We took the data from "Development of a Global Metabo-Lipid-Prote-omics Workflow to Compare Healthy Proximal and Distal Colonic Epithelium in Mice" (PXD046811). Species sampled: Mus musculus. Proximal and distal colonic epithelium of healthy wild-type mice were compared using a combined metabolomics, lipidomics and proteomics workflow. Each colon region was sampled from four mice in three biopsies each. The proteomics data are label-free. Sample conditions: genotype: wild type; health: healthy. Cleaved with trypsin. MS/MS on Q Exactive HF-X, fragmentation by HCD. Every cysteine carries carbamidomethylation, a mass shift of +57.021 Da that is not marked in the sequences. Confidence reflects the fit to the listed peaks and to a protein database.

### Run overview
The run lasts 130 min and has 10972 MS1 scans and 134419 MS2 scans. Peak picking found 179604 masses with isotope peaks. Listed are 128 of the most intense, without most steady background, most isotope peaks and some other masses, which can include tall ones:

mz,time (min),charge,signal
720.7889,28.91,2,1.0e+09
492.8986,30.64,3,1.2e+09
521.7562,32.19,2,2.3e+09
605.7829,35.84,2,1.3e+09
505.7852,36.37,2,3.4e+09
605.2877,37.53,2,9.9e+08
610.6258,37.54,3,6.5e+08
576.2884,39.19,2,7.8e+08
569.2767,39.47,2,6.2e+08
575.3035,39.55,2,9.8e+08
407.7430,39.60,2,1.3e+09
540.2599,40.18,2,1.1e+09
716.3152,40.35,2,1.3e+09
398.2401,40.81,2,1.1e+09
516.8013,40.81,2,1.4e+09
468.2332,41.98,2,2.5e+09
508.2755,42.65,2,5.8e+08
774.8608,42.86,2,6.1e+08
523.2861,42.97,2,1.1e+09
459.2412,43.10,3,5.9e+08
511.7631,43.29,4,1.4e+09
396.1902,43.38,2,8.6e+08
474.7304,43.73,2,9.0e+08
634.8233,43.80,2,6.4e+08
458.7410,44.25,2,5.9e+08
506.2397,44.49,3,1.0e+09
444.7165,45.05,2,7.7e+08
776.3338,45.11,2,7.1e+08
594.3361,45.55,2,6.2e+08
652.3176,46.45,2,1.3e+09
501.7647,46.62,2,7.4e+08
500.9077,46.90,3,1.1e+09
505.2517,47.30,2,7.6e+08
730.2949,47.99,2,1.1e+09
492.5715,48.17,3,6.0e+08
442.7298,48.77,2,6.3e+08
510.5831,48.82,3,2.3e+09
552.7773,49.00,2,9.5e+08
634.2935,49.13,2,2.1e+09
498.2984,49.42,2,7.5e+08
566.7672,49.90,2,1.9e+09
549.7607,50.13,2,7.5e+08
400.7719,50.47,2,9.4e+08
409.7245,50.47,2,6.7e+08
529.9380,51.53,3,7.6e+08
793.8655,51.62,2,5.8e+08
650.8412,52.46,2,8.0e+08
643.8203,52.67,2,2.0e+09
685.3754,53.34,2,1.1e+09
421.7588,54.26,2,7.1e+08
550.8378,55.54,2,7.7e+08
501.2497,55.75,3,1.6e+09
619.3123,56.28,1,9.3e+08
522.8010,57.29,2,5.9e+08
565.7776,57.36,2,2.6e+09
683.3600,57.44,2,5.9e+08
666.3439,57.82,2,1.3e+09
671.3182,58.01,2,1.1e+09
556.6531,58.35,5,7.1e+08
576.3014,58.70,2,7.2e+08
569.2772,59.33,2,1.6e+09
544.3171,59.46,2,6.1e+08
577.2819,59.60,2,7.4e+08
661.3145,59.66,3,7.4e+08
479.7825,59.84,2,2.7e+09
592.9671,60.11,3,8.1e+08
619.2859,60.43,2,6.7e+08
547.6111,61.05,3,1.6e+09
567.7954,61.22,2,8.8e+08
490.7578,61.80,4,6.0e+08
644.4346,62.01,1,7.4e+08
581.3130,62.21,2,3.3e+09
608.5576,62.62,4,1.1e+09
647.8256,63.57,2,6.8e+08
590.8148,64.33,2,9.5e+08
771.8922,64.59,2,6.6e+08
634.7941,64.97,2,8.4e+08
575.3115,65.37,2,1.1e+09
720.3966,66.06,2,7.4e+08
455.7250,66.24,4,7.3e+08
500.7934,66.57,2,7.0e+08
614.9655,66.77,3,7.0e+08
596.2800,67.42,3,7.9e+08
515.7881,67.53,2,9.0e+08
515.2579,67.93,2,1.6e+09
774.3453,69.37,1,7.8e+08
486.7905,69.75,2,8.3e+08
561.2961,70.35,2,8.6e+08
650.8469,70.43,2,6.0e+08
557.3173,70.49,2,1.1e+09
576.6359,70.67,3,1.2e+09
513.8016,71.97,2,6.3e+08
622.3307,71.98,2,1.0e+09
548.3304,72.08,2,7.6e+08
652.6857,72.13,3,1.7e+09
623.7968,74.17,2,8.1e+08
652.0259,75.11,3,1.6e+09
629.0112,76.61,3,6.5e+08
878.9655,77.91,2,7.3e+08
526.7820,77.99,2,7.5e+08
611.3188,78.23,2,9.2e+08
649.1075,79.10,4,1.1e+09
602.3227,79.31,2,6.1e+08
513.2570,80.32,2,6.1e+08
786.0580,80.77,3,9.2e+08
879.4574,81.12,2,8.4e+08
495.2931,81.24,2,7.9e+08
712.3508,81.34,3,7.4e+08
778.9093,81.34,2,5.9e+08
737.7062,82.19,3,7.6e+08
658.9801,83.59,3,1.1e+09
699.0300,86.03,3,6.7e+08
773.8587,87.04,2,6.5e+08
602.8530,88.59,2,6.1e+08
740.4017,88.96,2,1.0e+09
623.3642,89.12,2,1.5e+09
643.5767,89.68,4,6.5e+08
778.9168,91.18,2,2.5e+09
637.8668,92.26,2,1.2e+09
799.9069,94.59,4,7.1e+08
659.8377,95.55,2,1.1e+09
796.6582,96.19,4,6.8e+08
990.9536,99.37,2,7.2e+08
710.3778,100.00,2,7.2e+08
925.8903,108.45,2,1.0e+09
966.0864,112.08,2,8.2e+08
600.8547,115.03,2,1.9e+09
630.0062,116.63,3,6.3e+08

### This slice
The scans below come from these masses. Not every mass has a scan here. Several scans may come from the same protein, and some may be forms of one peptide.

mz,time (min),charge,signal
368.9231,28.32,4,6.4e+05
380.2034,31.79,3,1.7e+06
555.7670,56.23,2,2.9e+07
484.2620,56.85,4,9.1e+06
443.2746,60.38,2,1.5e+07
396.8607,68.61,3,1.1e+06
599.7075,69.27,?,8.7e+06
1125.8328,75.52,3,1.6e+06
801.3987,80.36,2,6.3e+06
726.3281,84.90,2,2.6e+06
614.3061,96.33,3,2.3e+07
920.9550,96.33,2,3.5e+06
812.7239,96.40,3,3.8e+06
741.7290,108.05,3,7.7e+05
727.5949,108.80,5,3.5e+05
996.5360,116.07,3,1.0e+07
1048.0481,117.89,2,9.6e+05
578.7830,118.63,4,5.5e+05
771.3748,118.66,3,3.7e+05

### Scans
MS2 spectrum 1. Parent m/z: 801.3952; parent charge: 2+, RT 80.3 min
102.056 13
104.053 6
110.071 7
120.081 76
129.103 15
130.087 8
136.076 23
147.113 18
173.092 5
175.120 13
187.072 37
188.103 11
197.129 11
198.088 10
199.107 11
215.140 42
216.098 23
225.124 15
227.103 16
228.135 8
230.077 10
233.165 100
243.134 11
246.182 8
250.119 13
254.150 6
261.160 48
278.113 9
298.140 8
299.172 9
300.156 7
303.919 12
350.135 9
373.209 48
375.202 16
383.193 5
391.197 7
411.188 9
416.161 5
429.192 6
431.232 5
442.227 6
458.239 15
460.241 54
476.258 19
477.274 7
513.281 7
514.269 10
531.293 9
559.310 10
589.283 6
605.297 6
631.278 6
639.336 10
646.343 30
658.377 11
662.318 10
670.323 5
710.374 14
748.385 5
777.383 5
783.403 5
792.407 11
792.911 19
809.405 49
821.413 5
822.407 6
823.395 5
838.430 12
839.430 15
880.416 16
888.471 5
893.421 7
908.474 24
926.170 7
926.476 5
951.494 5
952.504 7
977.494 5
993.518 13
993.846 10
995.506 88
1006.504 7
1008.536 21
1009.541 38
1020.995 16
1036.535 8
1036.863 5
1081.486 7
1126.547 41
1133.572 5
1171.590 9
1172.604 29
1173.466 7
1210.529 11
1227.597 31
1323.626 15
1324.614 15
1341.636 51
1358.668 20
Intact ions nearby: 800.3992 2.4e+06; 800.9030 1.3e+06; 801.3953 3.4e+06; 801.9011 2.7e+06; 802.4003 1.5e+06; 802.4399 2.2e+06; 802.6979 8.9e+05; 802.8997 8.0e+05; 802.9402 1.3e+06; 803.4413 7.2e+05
Leading candidate: FLNTMSVYSVSPEK
Certainty: 99%
Peaks accounted for: [(147.113, "y1"), (373.209, "y3"), (460.241, "y4"), (559.310, "y5"), (646.343, "y6"), (809.405, "y7"), (908.474, "y8"), (995.506, "y9"), (1126.547, "y10"), (1227.597, "y11"), (1341.636, "y12"), (261.160, "b2"), (375.202, "b3"), (129.103, "y1-18"), (130.087, "y1-17"), (442.227, "y4-18"), (977.494, "y9-18"), (605.297, "y11-18^2"), (1323.626, "y12-18"), (1324.614, "y12-17"), (662.318, "y12-18^2"), (458.239, "b4-18"), (589.283, "b5-18"), (233.165, "a2"), (188.103, "internal-NT-28"), (198.088, "internal-NT-18"), (199.107, "internal-PE-28"), (216.098, "internal-NT"), (227.103, "internal-PE"), (228.135, "internal-LN"), (102.056, "immonium E"), (104.053, "immonium M"), (120.081, "immonium F"), (136.076, "immonium Y")]
Probably mixed in: ELGEYGLQAYTEVK, 2+, precursor 800.40. Ions: b2 243.134, y2 246.182, b3 300.156, y5 639.336, y6 710.374, y7 838.430, y9 1008.536

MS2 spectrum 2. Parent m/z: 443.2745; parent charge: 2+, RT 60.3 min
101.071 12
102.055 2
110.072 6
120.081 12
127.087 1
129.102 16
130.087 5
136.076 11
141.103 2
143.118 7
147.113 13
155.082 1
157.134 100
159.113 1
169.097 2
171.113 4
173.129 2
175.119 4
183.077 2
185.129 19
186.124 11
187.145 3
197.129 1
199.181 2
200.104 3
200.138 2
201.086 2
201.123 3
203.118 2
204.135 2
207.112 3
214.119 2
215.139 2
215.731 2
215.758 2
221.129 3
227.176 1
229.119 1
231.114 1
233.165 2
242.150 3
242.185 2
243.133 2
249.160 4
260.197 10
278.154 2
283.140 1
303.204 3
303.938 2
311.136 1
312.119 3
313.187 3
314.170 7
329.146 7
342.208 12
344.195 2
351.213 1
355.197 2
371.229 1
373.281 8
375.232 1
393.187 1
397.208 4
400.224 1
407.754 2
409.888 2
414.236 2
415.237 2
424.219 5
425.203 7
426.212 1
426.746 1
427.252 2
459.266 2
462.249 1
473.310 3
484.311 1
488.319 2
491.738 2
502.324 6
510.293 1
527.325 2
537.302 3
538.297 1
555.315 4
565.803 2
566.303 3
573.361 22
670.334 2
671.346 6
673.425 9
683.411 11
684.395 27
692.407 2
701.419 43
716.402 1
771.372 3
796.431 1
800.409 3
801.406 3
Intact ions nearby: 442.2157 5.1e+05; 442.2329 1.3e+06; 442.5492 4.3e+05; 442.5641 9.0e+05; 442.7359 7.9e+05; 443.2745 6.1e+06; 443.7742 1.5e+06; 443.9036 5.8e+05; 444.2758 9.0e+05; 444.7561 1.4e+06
Leading candidate: AIQAELLK
Certainty: 99%
Peaks accounted for: [(147.113, "y1"), (260.197, "y2"), (373.281, "y3"), (502.324, "y4"), (573.361, "y5"), (701.419, "y6"), (351.213, "y6^2"), (407.754, "y7^2"), (185.129, "b2"), (313.187, "b3"), (129.102, "y1-18"), (130.087, "y1-17"), (242.185, "y2-18"), (484.311, "y4-18"), (683.411, "y6-18"), (684.395, "y6-17"), (342.208, "y6-18^2"), (157.134, "a2"), (183.077, "internal-AE-18"), (199.181, "internal-LL-28"), (200.104, "internal-QA"), (201.086, "internal-AE"), (215.139, "internal-EL-28"), (227.176, "internal-LL"), (242.150, "internal-IQ"), (243.133, "internal-EL"), (311.136, "internal-QAE-18"), (314.170, "internal-AEL"), (329.146, "internal-QAE"), (427.252, "internal-AELL"), (101.071, "immonium Q"), (102.055, "immonium E")]
Probably mixed in: NVSIGIVGK, 2+, precursor 443.77. Ions: y2 204.135, b2 214.119, y3 303.204, b4 414.236, y5 473.310, y7 673.425

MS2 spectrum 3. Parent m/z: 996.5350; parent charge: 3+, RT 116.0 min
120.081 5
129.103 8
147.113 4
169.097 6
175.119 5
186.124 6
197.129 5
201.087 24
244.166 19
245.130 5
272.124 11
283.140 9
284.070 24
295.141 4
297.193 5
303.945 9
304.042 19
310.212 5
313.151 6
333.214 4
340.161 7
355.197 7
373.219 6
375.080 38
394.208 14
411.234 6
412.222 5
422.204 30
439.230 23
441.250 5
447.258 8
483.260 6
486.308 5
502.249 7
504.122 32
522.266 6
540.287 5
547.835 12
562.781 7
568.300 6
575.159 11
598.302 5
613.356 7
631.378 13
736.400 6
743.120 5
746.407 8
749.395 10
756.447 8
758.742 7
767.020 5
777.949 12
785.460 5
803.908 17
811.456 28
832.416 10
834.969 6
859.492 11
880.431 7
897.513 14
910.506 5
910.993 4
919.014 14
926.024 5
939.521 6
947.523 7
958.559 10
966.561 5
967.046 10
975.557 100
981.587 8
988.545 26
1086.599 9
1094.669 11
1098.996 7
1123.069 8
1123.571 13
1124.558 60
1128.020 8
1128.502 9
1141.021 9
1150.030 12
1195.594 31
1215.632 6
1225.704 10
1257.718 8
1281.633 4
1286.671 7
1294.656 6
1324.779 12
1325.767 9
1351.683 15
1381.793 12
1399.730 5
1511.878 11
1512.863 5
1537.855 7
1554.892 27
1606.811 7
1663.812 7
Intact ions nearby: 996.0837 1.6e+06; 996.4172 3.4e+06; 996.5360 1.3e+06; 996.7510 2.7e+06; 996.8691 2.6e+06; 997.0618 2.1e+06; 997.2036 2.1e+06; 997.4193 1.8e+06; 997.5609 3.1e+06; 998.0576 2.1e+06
Leading candidate: LPFKPTTPVIMVGPGTGVAPFMGFIQER
Certainty: 99%
Peaks accounted for: [(175.119, "y1"), (749.395, "y6"), (880.431, "y7"), (1124.558, "y9"), (562.781, "y9^2"), (1195.594, "y10"), (598.302, "y10^2"), (1294.656, "y11"), (1351.683, "y12"), (1606.811, "y15"), (803.908, "y15^2"), (832.416, "y16^2"), (486.308, "b4"), (785.460, "b7"), (981.587, "b9"), (1094.669, "b10"), (547.835, "b10^2"), (1225.704, "b11"), (613.356, "b11^2"), (1324.779, "b12"), (1381.793, "b13"), (310.212, "internal-PVI"), (313.151, "internal-GPGT"), (412.222, "internal-PGTGV"), (483.260, "internal-PGTGVA"), (120.081, "immonium F")]

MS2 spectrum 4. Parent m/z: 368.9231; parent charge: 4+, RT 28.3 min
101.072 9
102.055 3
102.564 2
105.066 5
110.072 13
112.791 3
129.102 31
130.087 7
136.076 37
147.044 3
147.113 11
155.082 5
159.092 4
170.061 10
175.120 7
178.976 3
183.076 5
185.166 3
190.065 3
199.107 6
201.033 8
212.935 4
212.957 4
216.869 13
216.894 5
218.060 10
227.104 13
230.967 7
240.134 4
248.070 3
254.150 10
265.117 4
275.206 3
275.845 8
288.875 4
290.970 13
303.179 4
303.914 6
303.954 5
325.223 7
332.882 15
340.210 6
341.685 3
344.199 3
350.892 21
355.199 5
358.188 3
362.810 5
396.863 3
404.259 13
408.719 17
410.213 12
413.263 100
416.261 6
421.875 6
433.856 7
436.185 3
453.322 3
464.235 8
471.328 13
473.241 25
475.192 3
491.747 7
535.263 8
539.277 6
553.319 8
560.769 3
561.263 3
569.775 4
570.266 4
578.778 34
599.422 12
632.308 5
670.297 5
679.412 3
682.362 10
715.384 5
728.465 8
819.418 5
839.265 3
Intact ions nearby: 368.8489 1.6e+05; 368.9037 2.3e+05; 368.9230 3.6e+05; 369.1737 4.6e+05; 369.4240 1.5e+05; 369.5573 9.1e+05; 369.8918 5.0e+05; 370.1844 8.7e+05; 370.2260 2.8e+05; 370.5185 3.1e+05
Leading candidate: VGCSSYHEHLQR
Certainty: 99%
Peaks accounted for: [(175.120, "y1"), (303.179, "y2"), (416.261, "y3"), (553.319, "y4"), (682.362, "y5"), (341.685, "y5^2"), (819.418, "y6"), (410.213, "y6^2"), (491.747, "y7^2"), (535.263, "y8^2"), (578.778, "y9^2"), (569.775, "y9-18^2"), (570.266, "y9-17^2"), (129.102, "a2"), (475.192, "internal-SSYH"), (101.072, "immonium Q"), (102.055, "immonium E"), (110.072, "immonium H"), (136.076, "immonium Y")]

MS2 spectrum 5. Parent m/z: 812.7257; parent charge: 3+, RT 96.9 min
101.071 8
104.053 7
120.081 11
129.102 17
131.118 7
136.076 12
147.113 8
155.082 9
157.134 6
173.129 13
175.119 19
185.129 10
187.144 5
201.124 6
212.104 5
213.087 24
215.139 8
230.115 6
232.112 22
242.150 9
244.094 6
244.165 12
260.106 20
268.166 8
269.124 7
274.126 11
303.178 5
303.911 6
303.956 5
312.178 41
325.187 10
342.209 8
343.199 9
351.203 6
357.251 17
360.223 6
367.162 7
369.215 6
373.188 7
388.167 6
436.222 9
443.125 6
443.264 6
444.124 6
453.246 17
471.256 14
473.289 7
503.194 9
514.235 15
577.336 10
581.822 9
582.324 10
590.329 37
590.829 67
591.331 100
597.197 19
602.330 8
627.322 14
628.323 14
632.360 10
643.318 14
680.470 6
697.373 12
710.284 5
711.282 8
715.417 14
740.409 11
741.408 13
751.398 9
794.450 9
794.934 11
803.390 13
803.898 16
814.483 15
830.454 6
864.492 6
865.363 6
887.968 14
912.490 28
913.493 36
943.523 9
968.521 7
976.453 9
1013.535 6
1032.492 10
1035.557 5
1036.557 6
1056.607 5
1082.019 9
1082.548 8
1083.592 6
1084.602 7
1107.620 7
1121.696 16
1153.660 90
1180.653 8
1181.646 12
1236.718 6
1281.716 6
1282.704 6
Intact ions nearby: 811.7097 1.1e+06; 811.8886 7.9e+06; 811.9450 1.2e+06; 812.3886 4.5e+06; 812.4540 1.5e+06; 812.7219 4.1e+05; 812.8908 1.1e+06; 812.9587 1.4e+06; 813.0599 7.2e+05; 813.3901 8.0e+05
Leading candidate: LCVIAECGELKEGDDWGIFPK
Certainty: 60%
Peaks accounted for: [(147.113, "y1"), (244.165, "y2"), (1032.492, "y18^2"), (1082.019, "y19^2"), (274.126, "b2"), (373.188, "b3"), (129.102, "y1-18"), (628.323, "b11-18^2"), (120.081, "immonium F")]
Probably mixed in: LAGTQPLEVLEAVQR, 2+, precursor 812.46. Ions: y1 175.119, b2 185.129, b3 242.150, y2 303.178, b4 343.199, b5 471.256, y5 602.330, y7 814.483, y8 943.523, y9 1056.607, y10 1153.660, y11 1281.716

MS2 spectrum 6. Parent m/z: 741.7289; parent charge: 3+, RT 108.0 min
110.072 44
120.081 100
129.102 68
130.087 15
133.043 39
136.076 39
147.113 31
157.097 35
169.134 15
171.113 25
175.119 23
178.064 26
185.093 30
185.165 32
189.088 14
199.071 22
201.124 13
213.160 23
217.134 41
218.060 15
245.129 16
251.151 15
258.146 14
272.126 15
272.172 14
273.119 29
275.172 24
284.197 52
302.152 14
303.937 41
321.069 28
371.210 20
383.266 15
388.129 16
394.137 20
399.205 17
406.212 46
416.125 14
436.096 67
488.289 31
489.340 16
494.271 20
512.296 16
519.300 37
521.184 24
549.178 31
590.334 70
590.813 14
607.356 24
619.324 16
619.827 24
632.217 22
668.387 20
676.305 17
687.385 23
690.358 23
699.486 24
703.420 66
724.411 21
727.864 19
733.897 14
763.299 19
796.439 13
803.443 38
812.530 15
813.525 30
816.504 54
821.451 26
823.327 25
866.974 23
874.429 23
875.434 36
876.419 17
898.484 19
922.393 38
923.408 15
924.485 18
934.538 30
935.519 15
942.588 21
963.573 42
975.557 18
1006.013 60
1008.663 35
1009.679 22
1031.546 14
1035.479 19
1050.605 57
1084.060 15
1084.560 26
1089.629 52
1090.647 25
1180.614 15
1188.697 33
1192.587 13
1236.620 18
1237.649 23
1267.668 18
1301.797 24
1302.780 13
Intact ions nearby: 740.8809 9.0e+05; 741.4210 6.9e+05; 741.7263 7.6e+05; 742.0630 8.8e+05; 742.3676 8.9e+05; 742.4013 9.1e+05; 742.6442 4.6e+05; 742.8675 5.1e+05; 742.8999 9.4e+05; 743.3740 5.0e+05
Leading candidate: SPSMGDTFVIVFENPITIKK
Certainty: 99%
Peaks accounted for: [(147.113, "y1"), (489.340, "y4"), (699.486, "y6"), (813.525, "y7"), (1089.629, "y9"), (1188.697, "y10"), (1301.797, "y11"), (185.093, "b2"), (272.126, "b3"), (823.327, "b8"), (922.393, "b9"), (1035.479, "b10"), (129.102, "y1-18"), (130.087, "y1-17"), (157.097, "a2"), (120.081, "immonium F")]
Probably mixed in: ESGCSFLLALMQK, 2+, precursor 742.37. Ions: y2 275.172, y3 406.212, y4 519.300, y5 590.334, y6 703.420, y7 816.504, y8 963.573, y9 1050.605

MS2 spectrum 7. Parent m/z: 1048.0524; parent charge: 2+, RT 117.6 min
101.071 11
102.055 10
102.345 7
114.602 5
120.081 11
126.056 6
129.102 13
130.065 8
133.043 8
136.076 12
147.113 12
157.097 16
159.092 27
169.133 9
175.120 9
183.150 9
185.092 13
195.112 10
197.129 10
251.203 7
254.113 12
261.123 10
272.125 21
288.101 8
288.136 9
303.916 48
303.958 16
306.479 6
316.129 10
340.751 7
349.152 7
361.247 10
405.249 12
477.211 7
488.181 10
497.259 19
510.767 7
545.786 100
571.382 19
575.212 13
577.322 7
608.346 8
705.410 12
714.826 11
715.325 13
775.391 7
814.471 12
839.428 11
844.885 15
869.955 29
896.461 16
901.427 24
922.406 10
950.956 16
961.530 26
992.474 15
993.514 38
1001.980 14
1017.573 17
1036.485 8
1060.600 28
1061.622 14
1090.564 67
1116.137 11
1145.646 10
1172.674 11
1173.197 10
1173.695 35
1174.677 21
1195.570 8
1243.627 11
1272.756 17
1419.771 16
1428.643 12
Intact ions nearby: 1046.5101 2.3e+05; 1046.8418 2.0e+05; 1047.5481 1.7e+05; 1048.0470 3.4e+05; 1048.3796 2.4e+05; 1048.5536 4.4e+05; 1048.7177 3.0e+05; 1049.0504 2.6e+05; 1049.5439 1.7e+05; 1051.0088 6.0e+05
Compared with scan 6, this peptide measures about 128.07 Da lighter. The peaks in common include that scan's b2, b3, b9 and y1. Moved by the same mass: scan 6's y10 to 1060.600 (y9 here).
Leading candidate: SPSMGDTFVIVFENPITIK
Certainty: 90%
Peaks accounted for: [(147.113, "y1"), (361.247, "y3"), (571.382, "y5"), (814.471, "y7"), (961.530, "y8"), (1060.600, "y9"), (1173.695, "y10"), (1272.756, "y11"), (185.092, "b2"), (272.125, "b3"), (575.212, "b6"), (922.406, "b9"), (129.102, "y1-18"), (254.113, "b3-18"), (157.097, "a2"), (488.181, "internal-PSMGD"), (102.055, "immonium E"), (120.081, "immonium F")]

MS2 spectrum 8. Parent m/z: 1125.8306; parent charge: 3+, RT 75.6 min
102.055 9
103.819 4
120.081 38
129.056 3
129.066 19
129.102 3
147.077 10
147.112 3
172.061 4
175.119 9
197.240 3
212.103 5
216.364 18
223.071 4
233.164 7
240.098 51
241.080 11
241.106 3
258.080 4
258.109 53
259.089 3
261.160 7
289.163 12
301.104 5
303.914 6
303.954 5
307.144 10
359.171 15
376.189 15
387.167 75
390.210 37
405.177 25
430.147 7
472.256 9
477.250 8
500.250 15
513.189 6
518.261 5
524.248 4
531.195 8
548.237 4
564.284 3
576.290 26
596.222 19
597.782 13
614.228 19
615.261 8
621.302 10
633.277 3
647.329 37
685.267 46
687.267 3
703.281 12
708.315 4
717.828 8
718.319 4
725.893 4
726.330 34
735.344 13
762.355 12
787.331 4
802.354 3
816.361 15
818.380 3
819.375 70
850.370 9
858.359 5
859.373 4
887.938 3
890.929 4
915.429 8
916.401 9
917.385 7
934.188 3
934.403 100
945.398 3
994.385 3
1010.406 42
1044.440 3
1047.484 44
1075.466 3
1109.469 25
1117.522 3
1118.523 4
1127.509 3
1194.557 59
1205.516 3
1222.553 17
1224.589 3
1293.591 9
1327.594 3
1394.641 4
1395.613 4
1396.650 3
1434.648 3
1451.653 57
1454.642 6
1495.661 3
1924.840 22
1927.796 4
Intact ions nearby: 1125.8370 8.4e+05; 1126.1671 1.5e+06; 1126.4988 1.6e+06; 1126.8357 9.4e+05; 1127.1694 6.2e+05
Leading candidate: no reliable match

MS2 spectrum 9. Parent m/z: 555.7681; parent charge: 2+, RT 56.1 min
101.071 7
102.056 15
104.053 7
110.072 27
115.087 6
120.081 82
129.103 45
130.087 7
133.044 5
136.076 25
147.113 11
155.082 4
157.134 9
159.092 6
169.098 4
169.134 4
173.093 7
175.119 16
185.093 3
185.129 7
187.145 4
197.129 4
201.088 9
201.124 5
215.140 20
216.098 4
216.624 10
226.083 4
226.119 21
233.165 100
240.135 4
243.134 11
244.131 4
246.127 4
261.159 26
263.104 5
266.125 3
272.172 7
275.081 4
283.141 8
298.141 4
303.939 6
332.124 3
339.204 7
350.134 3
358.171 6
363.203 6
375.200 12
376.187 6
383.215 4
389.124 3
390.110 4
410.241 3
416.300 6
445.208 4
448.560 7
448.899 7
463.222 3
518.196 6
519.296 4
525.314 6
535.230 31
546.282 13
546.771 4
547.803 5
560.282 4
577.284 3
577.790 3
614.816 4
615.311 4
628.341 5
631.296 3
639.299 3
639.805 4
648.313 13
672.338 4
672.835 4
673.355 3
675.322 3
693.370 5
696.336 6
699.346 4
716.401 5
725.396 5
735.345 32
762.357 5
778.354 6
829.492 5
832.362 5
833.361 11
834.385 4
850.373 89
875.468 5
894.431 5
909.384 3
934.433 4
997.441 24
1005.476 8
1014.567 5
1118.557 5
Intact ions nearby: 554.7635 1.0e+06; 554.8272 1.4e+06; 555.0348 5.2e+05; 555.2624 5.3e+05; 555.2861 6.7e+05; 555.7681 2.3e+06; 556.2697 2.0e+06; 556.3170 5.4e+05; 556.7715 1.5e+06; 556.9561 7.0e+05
Leading candidate: LFDSICNNK
Certainty: 99%
Peaks accounted for: [(147.113, "y1"), (375.200, "y3"), (535.230, "y4"), (648.313, "y5"), (735.345, "y6"), (997.441, "y8"), (261.159, "b2"), (376.187, "b3"), (463.222, "b4"), (850.373, "b7"), (129.103, "y1-18"), (130.087, "y1-17"), (244.131, "y2-17"), (518.196, "y4-17"), (358.171, "b3-18"), (445.208, "b4-18"), (832.362, "b7-18"), (833.361, "b7-17"), (233.165, "a2"), (201.124, "internal-SI"), (263.104, "internal-FD"), (275.081, "internal-CN"), (332.124, "internal-FDS-18"), (350.134, "internal-FDS"), (389.124, "internal-CNN"), (120.081, "immonium F"), (133.044, "immonium C(cam)")]

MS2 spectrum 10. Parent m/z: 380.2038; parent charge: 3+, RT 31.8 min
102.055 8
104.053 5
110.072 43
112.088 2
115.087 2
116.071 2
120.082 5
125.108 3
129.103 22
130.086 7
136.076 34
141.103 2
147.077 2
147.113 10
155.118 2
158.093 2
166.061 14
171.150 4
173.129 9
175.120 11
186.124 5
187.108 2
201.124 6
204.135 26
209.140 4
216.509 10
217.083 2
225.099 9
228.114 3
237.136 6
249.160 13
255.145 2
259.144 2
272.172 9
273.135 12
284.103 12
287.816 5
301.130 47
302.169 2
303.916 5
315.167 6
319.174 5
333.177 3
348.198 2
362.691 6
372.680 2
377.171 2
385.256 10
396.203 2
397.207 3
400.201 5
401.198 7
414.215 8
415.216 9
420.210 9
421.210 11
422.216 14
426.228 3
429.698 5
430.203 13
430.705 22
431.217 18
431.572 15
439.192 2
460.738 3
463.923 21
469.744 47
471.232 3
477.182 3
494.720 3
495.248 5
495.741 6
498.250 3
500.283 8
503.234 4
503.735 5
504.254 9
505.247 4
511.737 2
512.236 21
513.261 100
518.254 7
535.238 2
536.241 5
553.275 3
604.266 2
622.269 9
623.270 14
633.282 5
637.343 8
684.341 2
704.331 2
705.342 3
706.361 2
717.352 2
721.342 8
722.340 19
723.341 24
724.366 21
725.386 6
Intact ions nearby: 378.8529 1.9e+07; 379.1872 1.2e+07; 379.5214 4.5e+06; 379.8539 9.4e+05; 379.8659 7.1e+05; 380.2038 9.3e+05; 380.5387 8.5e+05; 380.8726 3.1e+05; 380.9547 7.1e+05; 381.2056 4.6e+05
Leading candidate: LYHSHDLPR picked at isotope +1
Certainty: 90%
Peaks accounted for: [(175.120, "y1"), (272.172, "y2"), (385.256, "y3"), (500.283, "y4"), (637.343, "y5"), (319.174, "y5^2"), (724.366, "y6"), (362.691, "y6^2"), (431.217, "y7^2"), (287.816, "y7^3"), (414.215, "b3"), (377.171, "b6^2"), (158.093, "y1-17"), (255.145, "y2-17"), (706.361, "y6-18"), (422.216, "y7-18^2"), (259.144, "b2-18"), (396.203, "b3-18"), (249.160, "a2"), (477.182, "internal-HSHD"), (110.072, "immonium H"), (112.088, "immonium R-17"), (136.076, "immonium Y")]

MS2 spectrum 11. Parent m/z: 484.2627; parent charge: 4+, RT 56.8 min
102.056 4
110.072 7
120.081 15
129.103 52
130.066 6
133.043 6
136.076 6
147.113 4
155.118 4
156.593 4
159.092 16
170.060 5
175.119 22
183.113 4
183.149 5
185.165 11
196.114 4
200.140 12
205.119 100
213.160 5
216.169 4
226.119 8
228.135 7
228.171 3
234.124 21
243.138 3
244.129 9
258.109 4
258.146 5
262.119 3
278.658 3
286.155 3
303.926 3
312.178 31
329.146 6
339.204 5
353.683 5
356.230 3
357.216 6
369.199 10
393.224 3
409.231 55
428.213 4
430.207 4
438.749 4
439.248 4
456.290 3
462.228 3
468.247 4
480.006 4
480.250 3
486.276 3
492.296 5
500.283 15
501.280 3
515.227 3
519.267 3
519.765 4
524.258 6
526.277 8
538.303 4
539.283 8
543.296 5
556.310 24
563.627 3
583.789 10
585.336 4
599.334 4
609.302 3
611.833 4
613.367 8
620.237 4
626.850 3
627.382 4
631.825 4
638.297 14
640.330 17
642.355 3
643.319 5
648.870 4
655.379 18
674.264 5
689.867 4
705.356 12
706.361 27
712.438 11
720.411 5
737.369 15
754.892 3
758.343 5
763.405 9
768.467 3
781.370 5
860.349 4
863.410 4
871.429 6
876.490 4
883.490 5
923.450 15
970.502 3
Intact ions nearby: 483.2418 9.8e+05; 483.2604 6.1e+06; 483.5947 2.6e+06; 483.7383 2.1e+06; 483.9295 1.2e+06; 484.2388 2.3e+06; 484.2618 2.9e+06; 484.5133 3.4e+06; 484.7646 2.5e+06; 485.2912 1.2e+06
Leading candidate: KVQEAVLDKWVNDPHR
Certainty: 99%
Peaks accounted for: [(175.119, "y1"), (312.178, "y2"), (156.593, "y2^2"), (409.231, "y3"), (205.119, "y3^2"), (524.258, "y4"), (638.297, "y5"), (737.369, "y6"), (923.450, "y7"), (462.228, "y7^2"), (526.277, "y8^2"), (583.789, "y9^2"), (640.330, "y10^2"), (689.867, "y11^2"), (228.171, "b2"), (356.230, "b3"), (243.138, "b4^2"), (556.310, "b5"), (278.658, "b5^2"), (655.379, "b6"), (768.467, "b7"), (883.490, "b8"), (599.334, "b10^2"), (648.870, "b11^2"), (763.405, "b13^2"), (631.825, "y10-17^2"), (339.204, "b3-17"), (468.247, "b4-17"), (538.303, "b5-18"), (539.283, "b5-17"), (754.892, "b13-17^2"), (627.382, "a6"), (480.006, "precursor-17^4"), (185.165, "internal-VL-28"), (200.140, "internal-VQ-28"), (213.160, "internal-VL"), (228.135, "internal-VQ"), (244.129, "internal-DK"), (258.109, "internal-QE"), (286.155, "internal-WV"), (329.146, "internal-QEA"), (357.216, "internal-LDK"), (428.213, "internal-VQEA"), (430.207, "internal-DKW"), (515.227, "internal-WVND"), (543.296, "internal-LDKW"), (102.056, "immonium E"), (110.072, "immonium H"), (159.092, "immonium W")]

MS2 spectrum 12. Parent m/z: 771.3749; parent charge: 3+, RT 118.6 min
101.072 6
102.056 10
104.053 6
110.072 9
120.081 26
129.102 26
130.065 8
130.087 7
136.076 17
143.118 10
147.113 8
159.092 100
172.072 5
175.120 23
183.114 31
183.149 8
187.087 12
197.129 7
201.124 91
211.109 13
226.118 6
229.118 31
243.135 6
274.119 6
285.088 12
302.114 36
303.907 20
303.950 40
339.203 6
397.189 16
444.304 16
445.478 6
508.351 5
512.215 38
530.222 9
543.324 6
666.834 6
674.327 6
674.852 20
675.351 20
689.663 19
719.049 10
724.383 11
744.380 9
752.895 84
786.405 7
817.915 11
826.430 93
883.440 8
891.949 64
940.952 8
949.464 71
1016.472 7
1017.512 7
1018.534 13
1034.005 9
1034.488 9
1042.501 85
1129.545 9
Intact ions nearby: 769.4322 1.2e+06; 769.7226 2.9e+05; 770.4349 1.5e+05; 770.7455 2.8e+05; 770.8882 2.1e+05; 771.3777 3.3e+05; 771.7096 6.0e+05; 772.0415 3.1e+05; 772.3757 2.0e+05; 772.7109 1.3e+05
Leading candidate: EVWDMFGVFFFNHPDLRR
Certainty: 99%
Peaks accounted for: [(175.120, "y1"), (444.304, "y3"), (674.852, "y10^2"), (724.383, "y11^2"), (752.895, "y12^2"), (826.430, "y13^2"), (891.949, "y14^2"), (949.464, "y15^2"), (1042.501, "y16^2"), (229.118, "b2"), (530.222, "b4"), (744.380, "y12-17^2"), (817.915, "y13-17^2"), (883.440, "y14-17^2"), (940.952, "y15-17^2"), (211.109, "b2-18"), (397.189, "b3-18"), (512.215, "b4-18"), (102.056, "a1"), (201.124, "a2"), (274.119, "internal-WD-28"), (302.114, "internal-WD"), (104.053, "immonium M"), (110.072, "immonium H"), (120.081, "immonium F"), (159.092, "immonium W"), (675.351, "y10^2 13C")]

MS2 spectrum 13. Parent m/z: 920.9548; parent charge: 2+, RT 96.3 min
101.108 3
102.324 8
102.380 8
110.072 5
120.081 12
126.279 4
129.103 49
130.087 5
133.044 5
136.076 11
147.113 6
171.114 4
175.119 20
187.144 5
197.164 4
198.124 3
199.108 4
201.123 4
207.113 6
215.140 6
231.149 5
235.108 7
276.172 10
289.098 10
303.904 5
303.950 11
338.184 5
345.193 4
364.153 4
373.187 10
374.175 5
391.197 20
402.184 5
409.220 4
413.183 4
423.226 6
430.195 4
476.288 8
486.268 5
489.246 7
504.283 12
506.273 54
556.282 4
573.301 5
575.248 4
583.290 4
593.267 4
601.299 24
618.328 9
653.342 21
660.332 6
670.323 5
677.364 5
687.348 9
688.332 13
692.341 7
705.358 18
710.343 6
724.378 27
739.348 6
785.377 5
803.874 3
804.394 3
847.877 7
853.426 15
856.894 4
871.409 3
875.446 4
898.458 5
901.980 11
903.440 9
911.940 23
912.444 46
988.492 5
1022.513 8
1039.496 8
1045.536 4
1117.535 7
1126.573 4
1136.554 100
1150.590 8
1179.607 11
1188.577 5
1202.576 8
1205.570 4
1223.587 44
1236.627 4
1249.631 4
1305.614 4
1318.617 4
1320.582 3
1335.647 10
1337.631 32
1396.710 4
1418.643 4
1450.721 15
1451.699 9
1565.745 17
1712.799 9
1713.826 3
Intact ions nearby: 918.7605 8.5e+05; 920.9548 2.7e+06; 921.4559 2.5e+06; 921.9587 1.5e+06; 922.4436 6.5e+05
Leading candidate: KFDLNSPWEAFPAYR
Certainty: 99%
Peaks accounted for: [(175.119, "y1"), (338.184, "y2"), (409.220, "y3"), (506.273, "y4"), (653.342, "y5"), (724.378, "y6"), (853.426, "y7"), (1039.496, "y8"), (1136.554, "y9"), (1223.587, "y10"), (1337.631, "y11"), (1450.721, "y12"), (1565.745, "y13"), (1712.799, "y14"), (276.172, "b2"), (391.197, "b3"), (504.283, "b4"), (618.328, "b5"), (705.358, "b6"), (988.492, "b8"), (1117.535, "b9"), (1188.577, "b10"), (1335.647, "b11"), (489.246, "y4-17"), (1205.570, "y10-18"), (373.187, "b3-18"), (374.175, "b3-17"), (486.268, "b4-18"), (601.299, "b5-17"), (687.348, "b6-18"), (688.332, "b6-17"), (785.377, "b7-17"), (1318.617, "b11-17"), (101.108, "a1"), (476.288, "a4"), (677.364, "a6"), (912.444, "precursor-17^2"), (207.113, "internal-AY-28"), (235.108, "internal-AY"), (413.183, "internal-PWE"), (430.195, "internal-DLNS"), (120.081, "immonium F"), (136.076, "immonium Y")]

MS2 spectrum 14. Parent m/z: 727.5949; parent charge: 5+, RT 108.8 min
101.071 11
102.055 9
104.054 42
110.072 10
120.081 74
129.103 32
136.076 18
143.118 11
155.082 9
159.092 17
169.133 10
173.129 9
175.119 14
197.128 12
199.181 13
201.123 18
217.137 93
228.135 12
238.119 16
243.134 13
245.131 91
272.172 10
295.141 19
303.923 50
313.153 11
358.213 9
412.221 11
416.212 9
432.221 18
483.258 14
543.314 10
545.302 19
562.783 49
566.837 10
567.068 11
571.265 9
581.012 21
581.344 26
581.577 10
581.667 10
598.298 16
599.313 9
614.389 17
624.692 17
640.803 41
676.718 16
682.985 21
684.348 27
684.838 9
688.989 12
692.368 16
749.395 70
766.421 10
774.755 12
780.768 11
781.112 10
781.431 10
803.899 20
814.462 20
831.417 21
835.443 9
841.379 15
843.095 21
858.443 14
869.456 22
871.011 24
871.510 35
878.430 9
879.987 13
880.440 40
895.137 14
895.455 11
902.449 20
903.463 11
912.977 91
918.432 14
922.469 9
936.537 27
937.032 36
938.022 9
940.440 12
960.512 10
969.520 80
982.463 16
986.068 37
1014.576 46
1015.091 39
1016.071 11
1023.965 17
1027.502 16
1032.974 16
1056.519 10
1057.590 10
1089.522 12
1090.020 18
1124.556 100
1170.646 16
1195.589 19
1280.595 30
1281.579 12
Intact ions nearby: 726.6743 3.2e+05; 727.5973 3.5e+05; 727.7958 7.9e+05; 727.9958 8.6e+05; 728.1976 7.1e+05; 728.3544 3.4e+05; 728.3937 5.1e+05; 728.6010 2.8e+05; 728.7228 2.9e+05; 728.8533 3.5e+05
Relative to scan 3, this peptide measures about 646.35 Da heavier. Recurring here: that scan's y1, y6, y7, y9, y9^2, y10, y10^2 and y15^2. Moved by the same mass, divided by the ion's charge: scan 3's b10^2 to 871.011 (b15^2 here), b11^2 to 936.537 (b16^2 here).
Leading candidate: KSQFRLPFKPTTPVIMVGPGTGVAPFMGFIQER
Certainty: 99%
Peaks accounted for: [(175.119, "y1"), (432.221, "y3"), (545.302, "y4"), (692.368, "y5"), (749.395, "y6"), (880.440, "y7"), (1027.502, "y8"), (1124.556, "y9"), (562.783, "y9^2"), (1195.589, "y10"), (598.298, "y10^2"), (803.899, "y15^2"), (566.837, "b9^2"), (814.462, "b14^2"), (543.314, "b14^3"), (871.011, "b15^2"), (581.012, "b15^3"), (936.537, "b16^2"), (624.692, "b16^3"), (986.068, "b17^2"), (1014.576, "b18^2"), (676.718, "b18^3"), (1170.646, "b22^2"), (780.768, "b22^3"), (228.135, "internal-GVA"), (313.153, "internal-GPGT"), (358.213, "internal-LPF"), (412.221, "internal-PGTGV"), (483.258, "internal-PGTGVA"), (101.071, "immonium Q"), (102.055, "immonium E"), (104.054, "immonium M"), (120.081, "immonium F"), (581.344, "b15^3 13C"), (871.510, "b15^2 13C"), (937.032, "b16^2 13C")]

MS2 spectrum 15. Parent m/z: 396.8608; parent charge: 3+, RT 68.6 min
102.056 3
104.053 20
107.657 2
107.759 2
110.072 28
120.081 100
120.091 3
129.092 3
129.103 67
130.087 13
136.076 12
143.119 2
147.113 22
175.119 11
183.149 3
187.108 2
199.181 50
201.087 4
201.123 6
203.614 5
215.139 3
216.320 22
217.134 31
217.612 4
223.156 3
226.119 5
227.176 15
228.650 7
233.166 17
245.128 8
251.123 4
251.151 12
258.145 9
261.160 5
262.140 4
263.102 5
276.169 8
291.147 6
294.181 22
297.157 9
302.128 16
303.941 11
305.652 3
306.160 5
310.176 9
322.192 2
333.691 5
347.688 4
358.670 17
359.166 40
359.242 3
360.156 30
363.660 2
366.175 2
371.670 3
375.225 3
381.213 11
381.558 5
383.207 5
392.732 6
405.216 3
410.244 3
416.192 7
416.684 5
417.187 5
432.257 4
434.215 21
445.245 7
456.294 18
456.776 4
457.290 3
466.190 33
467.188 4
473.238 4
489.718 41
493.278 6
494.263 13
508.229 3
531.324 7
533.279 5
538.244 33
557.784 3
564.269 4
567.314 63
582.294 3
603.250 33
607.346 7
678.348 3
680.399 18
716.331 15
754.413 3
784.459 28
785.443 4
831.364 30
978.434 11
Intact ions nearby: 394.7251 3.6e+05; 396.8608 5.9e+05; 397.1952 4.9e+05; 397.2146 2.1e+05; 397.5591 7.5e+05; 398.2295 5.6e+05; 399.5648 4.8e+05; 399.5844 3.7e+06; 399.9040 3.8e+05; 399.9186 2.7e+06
Leading candidate: IPFDIHCMR
Certainty: 99%
Peaks accounted for: [(175.119, "y1"), (306.160, "y2"), (466.190, "y3"), (603.250, "y4"), (302.128, "y4^2"), (716.331, "y5"), (358.670, "y5^2"), (831.364, "y6"), (978.434, "y7"), (489.718, "y7^2"), (538.244, "y8^2"), (359.166, "y8^3"), (473.238, "b4"), (183.149, "a2"), (445.245, "a4"), (360.156, "internal-PFD"), (366.175, "internal-DIH"), (104.053, "immonium M"), (110.072, "immonium H"), (120.081, "immonium F")]

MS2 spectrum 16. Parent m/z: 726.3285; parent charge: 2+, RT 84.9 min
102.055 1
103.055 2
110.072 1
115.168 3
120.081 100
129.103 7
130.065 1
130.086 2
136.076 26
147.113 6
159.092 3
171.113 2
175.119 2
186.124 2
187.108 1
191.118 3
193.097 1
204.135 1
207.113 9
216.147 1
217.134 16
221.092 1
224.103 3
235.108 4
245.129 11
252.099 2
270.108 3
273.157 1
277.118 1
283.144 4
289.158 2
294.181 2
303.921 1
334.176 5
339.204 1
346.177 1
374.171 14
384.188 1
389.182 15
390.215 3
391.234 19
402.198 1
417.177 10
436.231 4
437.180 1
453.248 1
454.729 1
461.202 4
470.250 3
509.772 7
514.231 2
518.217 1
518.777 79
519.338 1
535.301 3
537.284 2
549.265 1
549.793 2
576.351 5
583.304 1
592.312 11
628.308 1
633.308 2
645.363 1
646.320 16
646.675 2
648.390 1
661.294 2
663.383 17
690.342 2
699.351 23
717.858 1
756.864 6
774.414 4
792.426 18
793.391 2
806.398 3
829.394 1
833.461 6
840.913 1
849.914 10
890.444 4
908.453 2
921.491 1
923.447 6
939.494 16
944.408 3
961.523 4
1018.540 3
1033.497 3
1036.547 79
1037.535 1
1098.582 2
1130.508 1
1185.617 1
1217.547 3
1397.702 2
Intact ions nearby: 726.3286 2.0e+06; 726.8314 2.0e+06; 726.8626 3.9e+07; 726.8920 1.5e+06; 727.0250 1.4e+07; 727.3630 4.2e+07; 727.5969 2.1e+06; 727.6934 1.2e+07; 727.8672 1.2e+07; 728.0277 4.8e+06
Leading candidate: AYSSVDEYFWGK
Certainty: 99%
Peaks accounted for: [(147.113, "y1"), (204.135, "y2"), (390.215, "y3"), (537.284, "y4"), (829.394, "y6"), (944.408, "y7"), (1130.508, "y9"), (1217.547, "y10"), (235.108, "b2"), (129.103, "y1-18"), (130.086, "y1-17"), (186.124, "y2-18"), (187.108, "y2-17"), (207.113, "a2"), (102.055, "immonium E"), (120.081, "immonium F"), (136.076, "immonium Y"), (159.092, "immonium W")]

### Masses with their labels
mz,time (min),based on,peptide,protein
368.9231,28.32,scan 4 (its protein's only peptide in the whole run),VGCSSYHEHLQR,Map3k4 (rests on one peptide)
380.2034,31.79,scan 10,LYHSHDLPR picked at isotope +1,Mgat4c
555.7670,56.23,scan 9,LFDSICNNK,Gnai2 (or a close relative)
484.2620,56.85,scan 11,KVQEAVLDKWVNDPHR,Golph3
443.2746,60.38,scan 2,AIQAELLK,Ppid
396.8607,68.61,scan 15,IPFDIHCMR,Mgat4c
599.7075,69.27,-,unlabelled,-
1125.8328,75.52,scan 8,unlabelled,-
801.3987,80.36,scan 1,FLNTMSVYSVSPEK,Acp6
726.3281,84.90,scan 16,AYSSVDEYFWGK,Mgat4c
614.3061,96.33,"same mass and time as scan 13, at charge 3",KFDLNSPWEAFPAYR,Ndufs3
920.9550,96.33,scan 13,KFDLNSPWEAFPAYR,Ndufs3
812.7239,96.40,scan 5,LCVIAECGELKEGDDWGIFPK (uncertain),"Ppid, if the peptide is right"
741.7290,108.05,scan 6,SPSMGDTFVIVFENPITIKK,Mgat4c
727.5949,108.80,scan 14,KSQFRLPFKPTTPVIMVGPGTGVAPFMGFIQER,Por
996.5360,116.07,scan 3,LPFKPTTPVIMVGPGTGVAPFMGFIQER,Por
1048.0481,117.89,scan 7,SPSMGDTFVIVFENPITIK,Mgat4c
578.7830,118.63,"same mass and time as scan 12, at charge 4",EVWDMFGVFFFNHPDLRR,Ndufs3
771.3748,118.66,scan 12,EVWDMFGVFFFNHPDLRR,Ndufs3

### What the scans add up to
- Scans 3 and 14: 2 peptides of NADPH--cytochrome P450 reductase (Por, P37040). These scans cover residues 515-547 of its 678 residues.
- Scans 6, 7, 10, 15 and 16: 5 peptides of Alpha-1,3-mannosyl-glycoprotein 4-beta-N-acetylglucosaminyltransferase C (Mgat4c, Q9D306). These scans cover residues 263-271, 360-391 and 449-457 of its 478 residues.
- Scans 12 and 13: 2 peptides of NADH dehydrogenase [ubiquinone] iron-sulfur protein 3, mitochondrial (Ndufs3, Q9DCT2). These scans cover residues 168-185 and 231-245 of its 263 residues.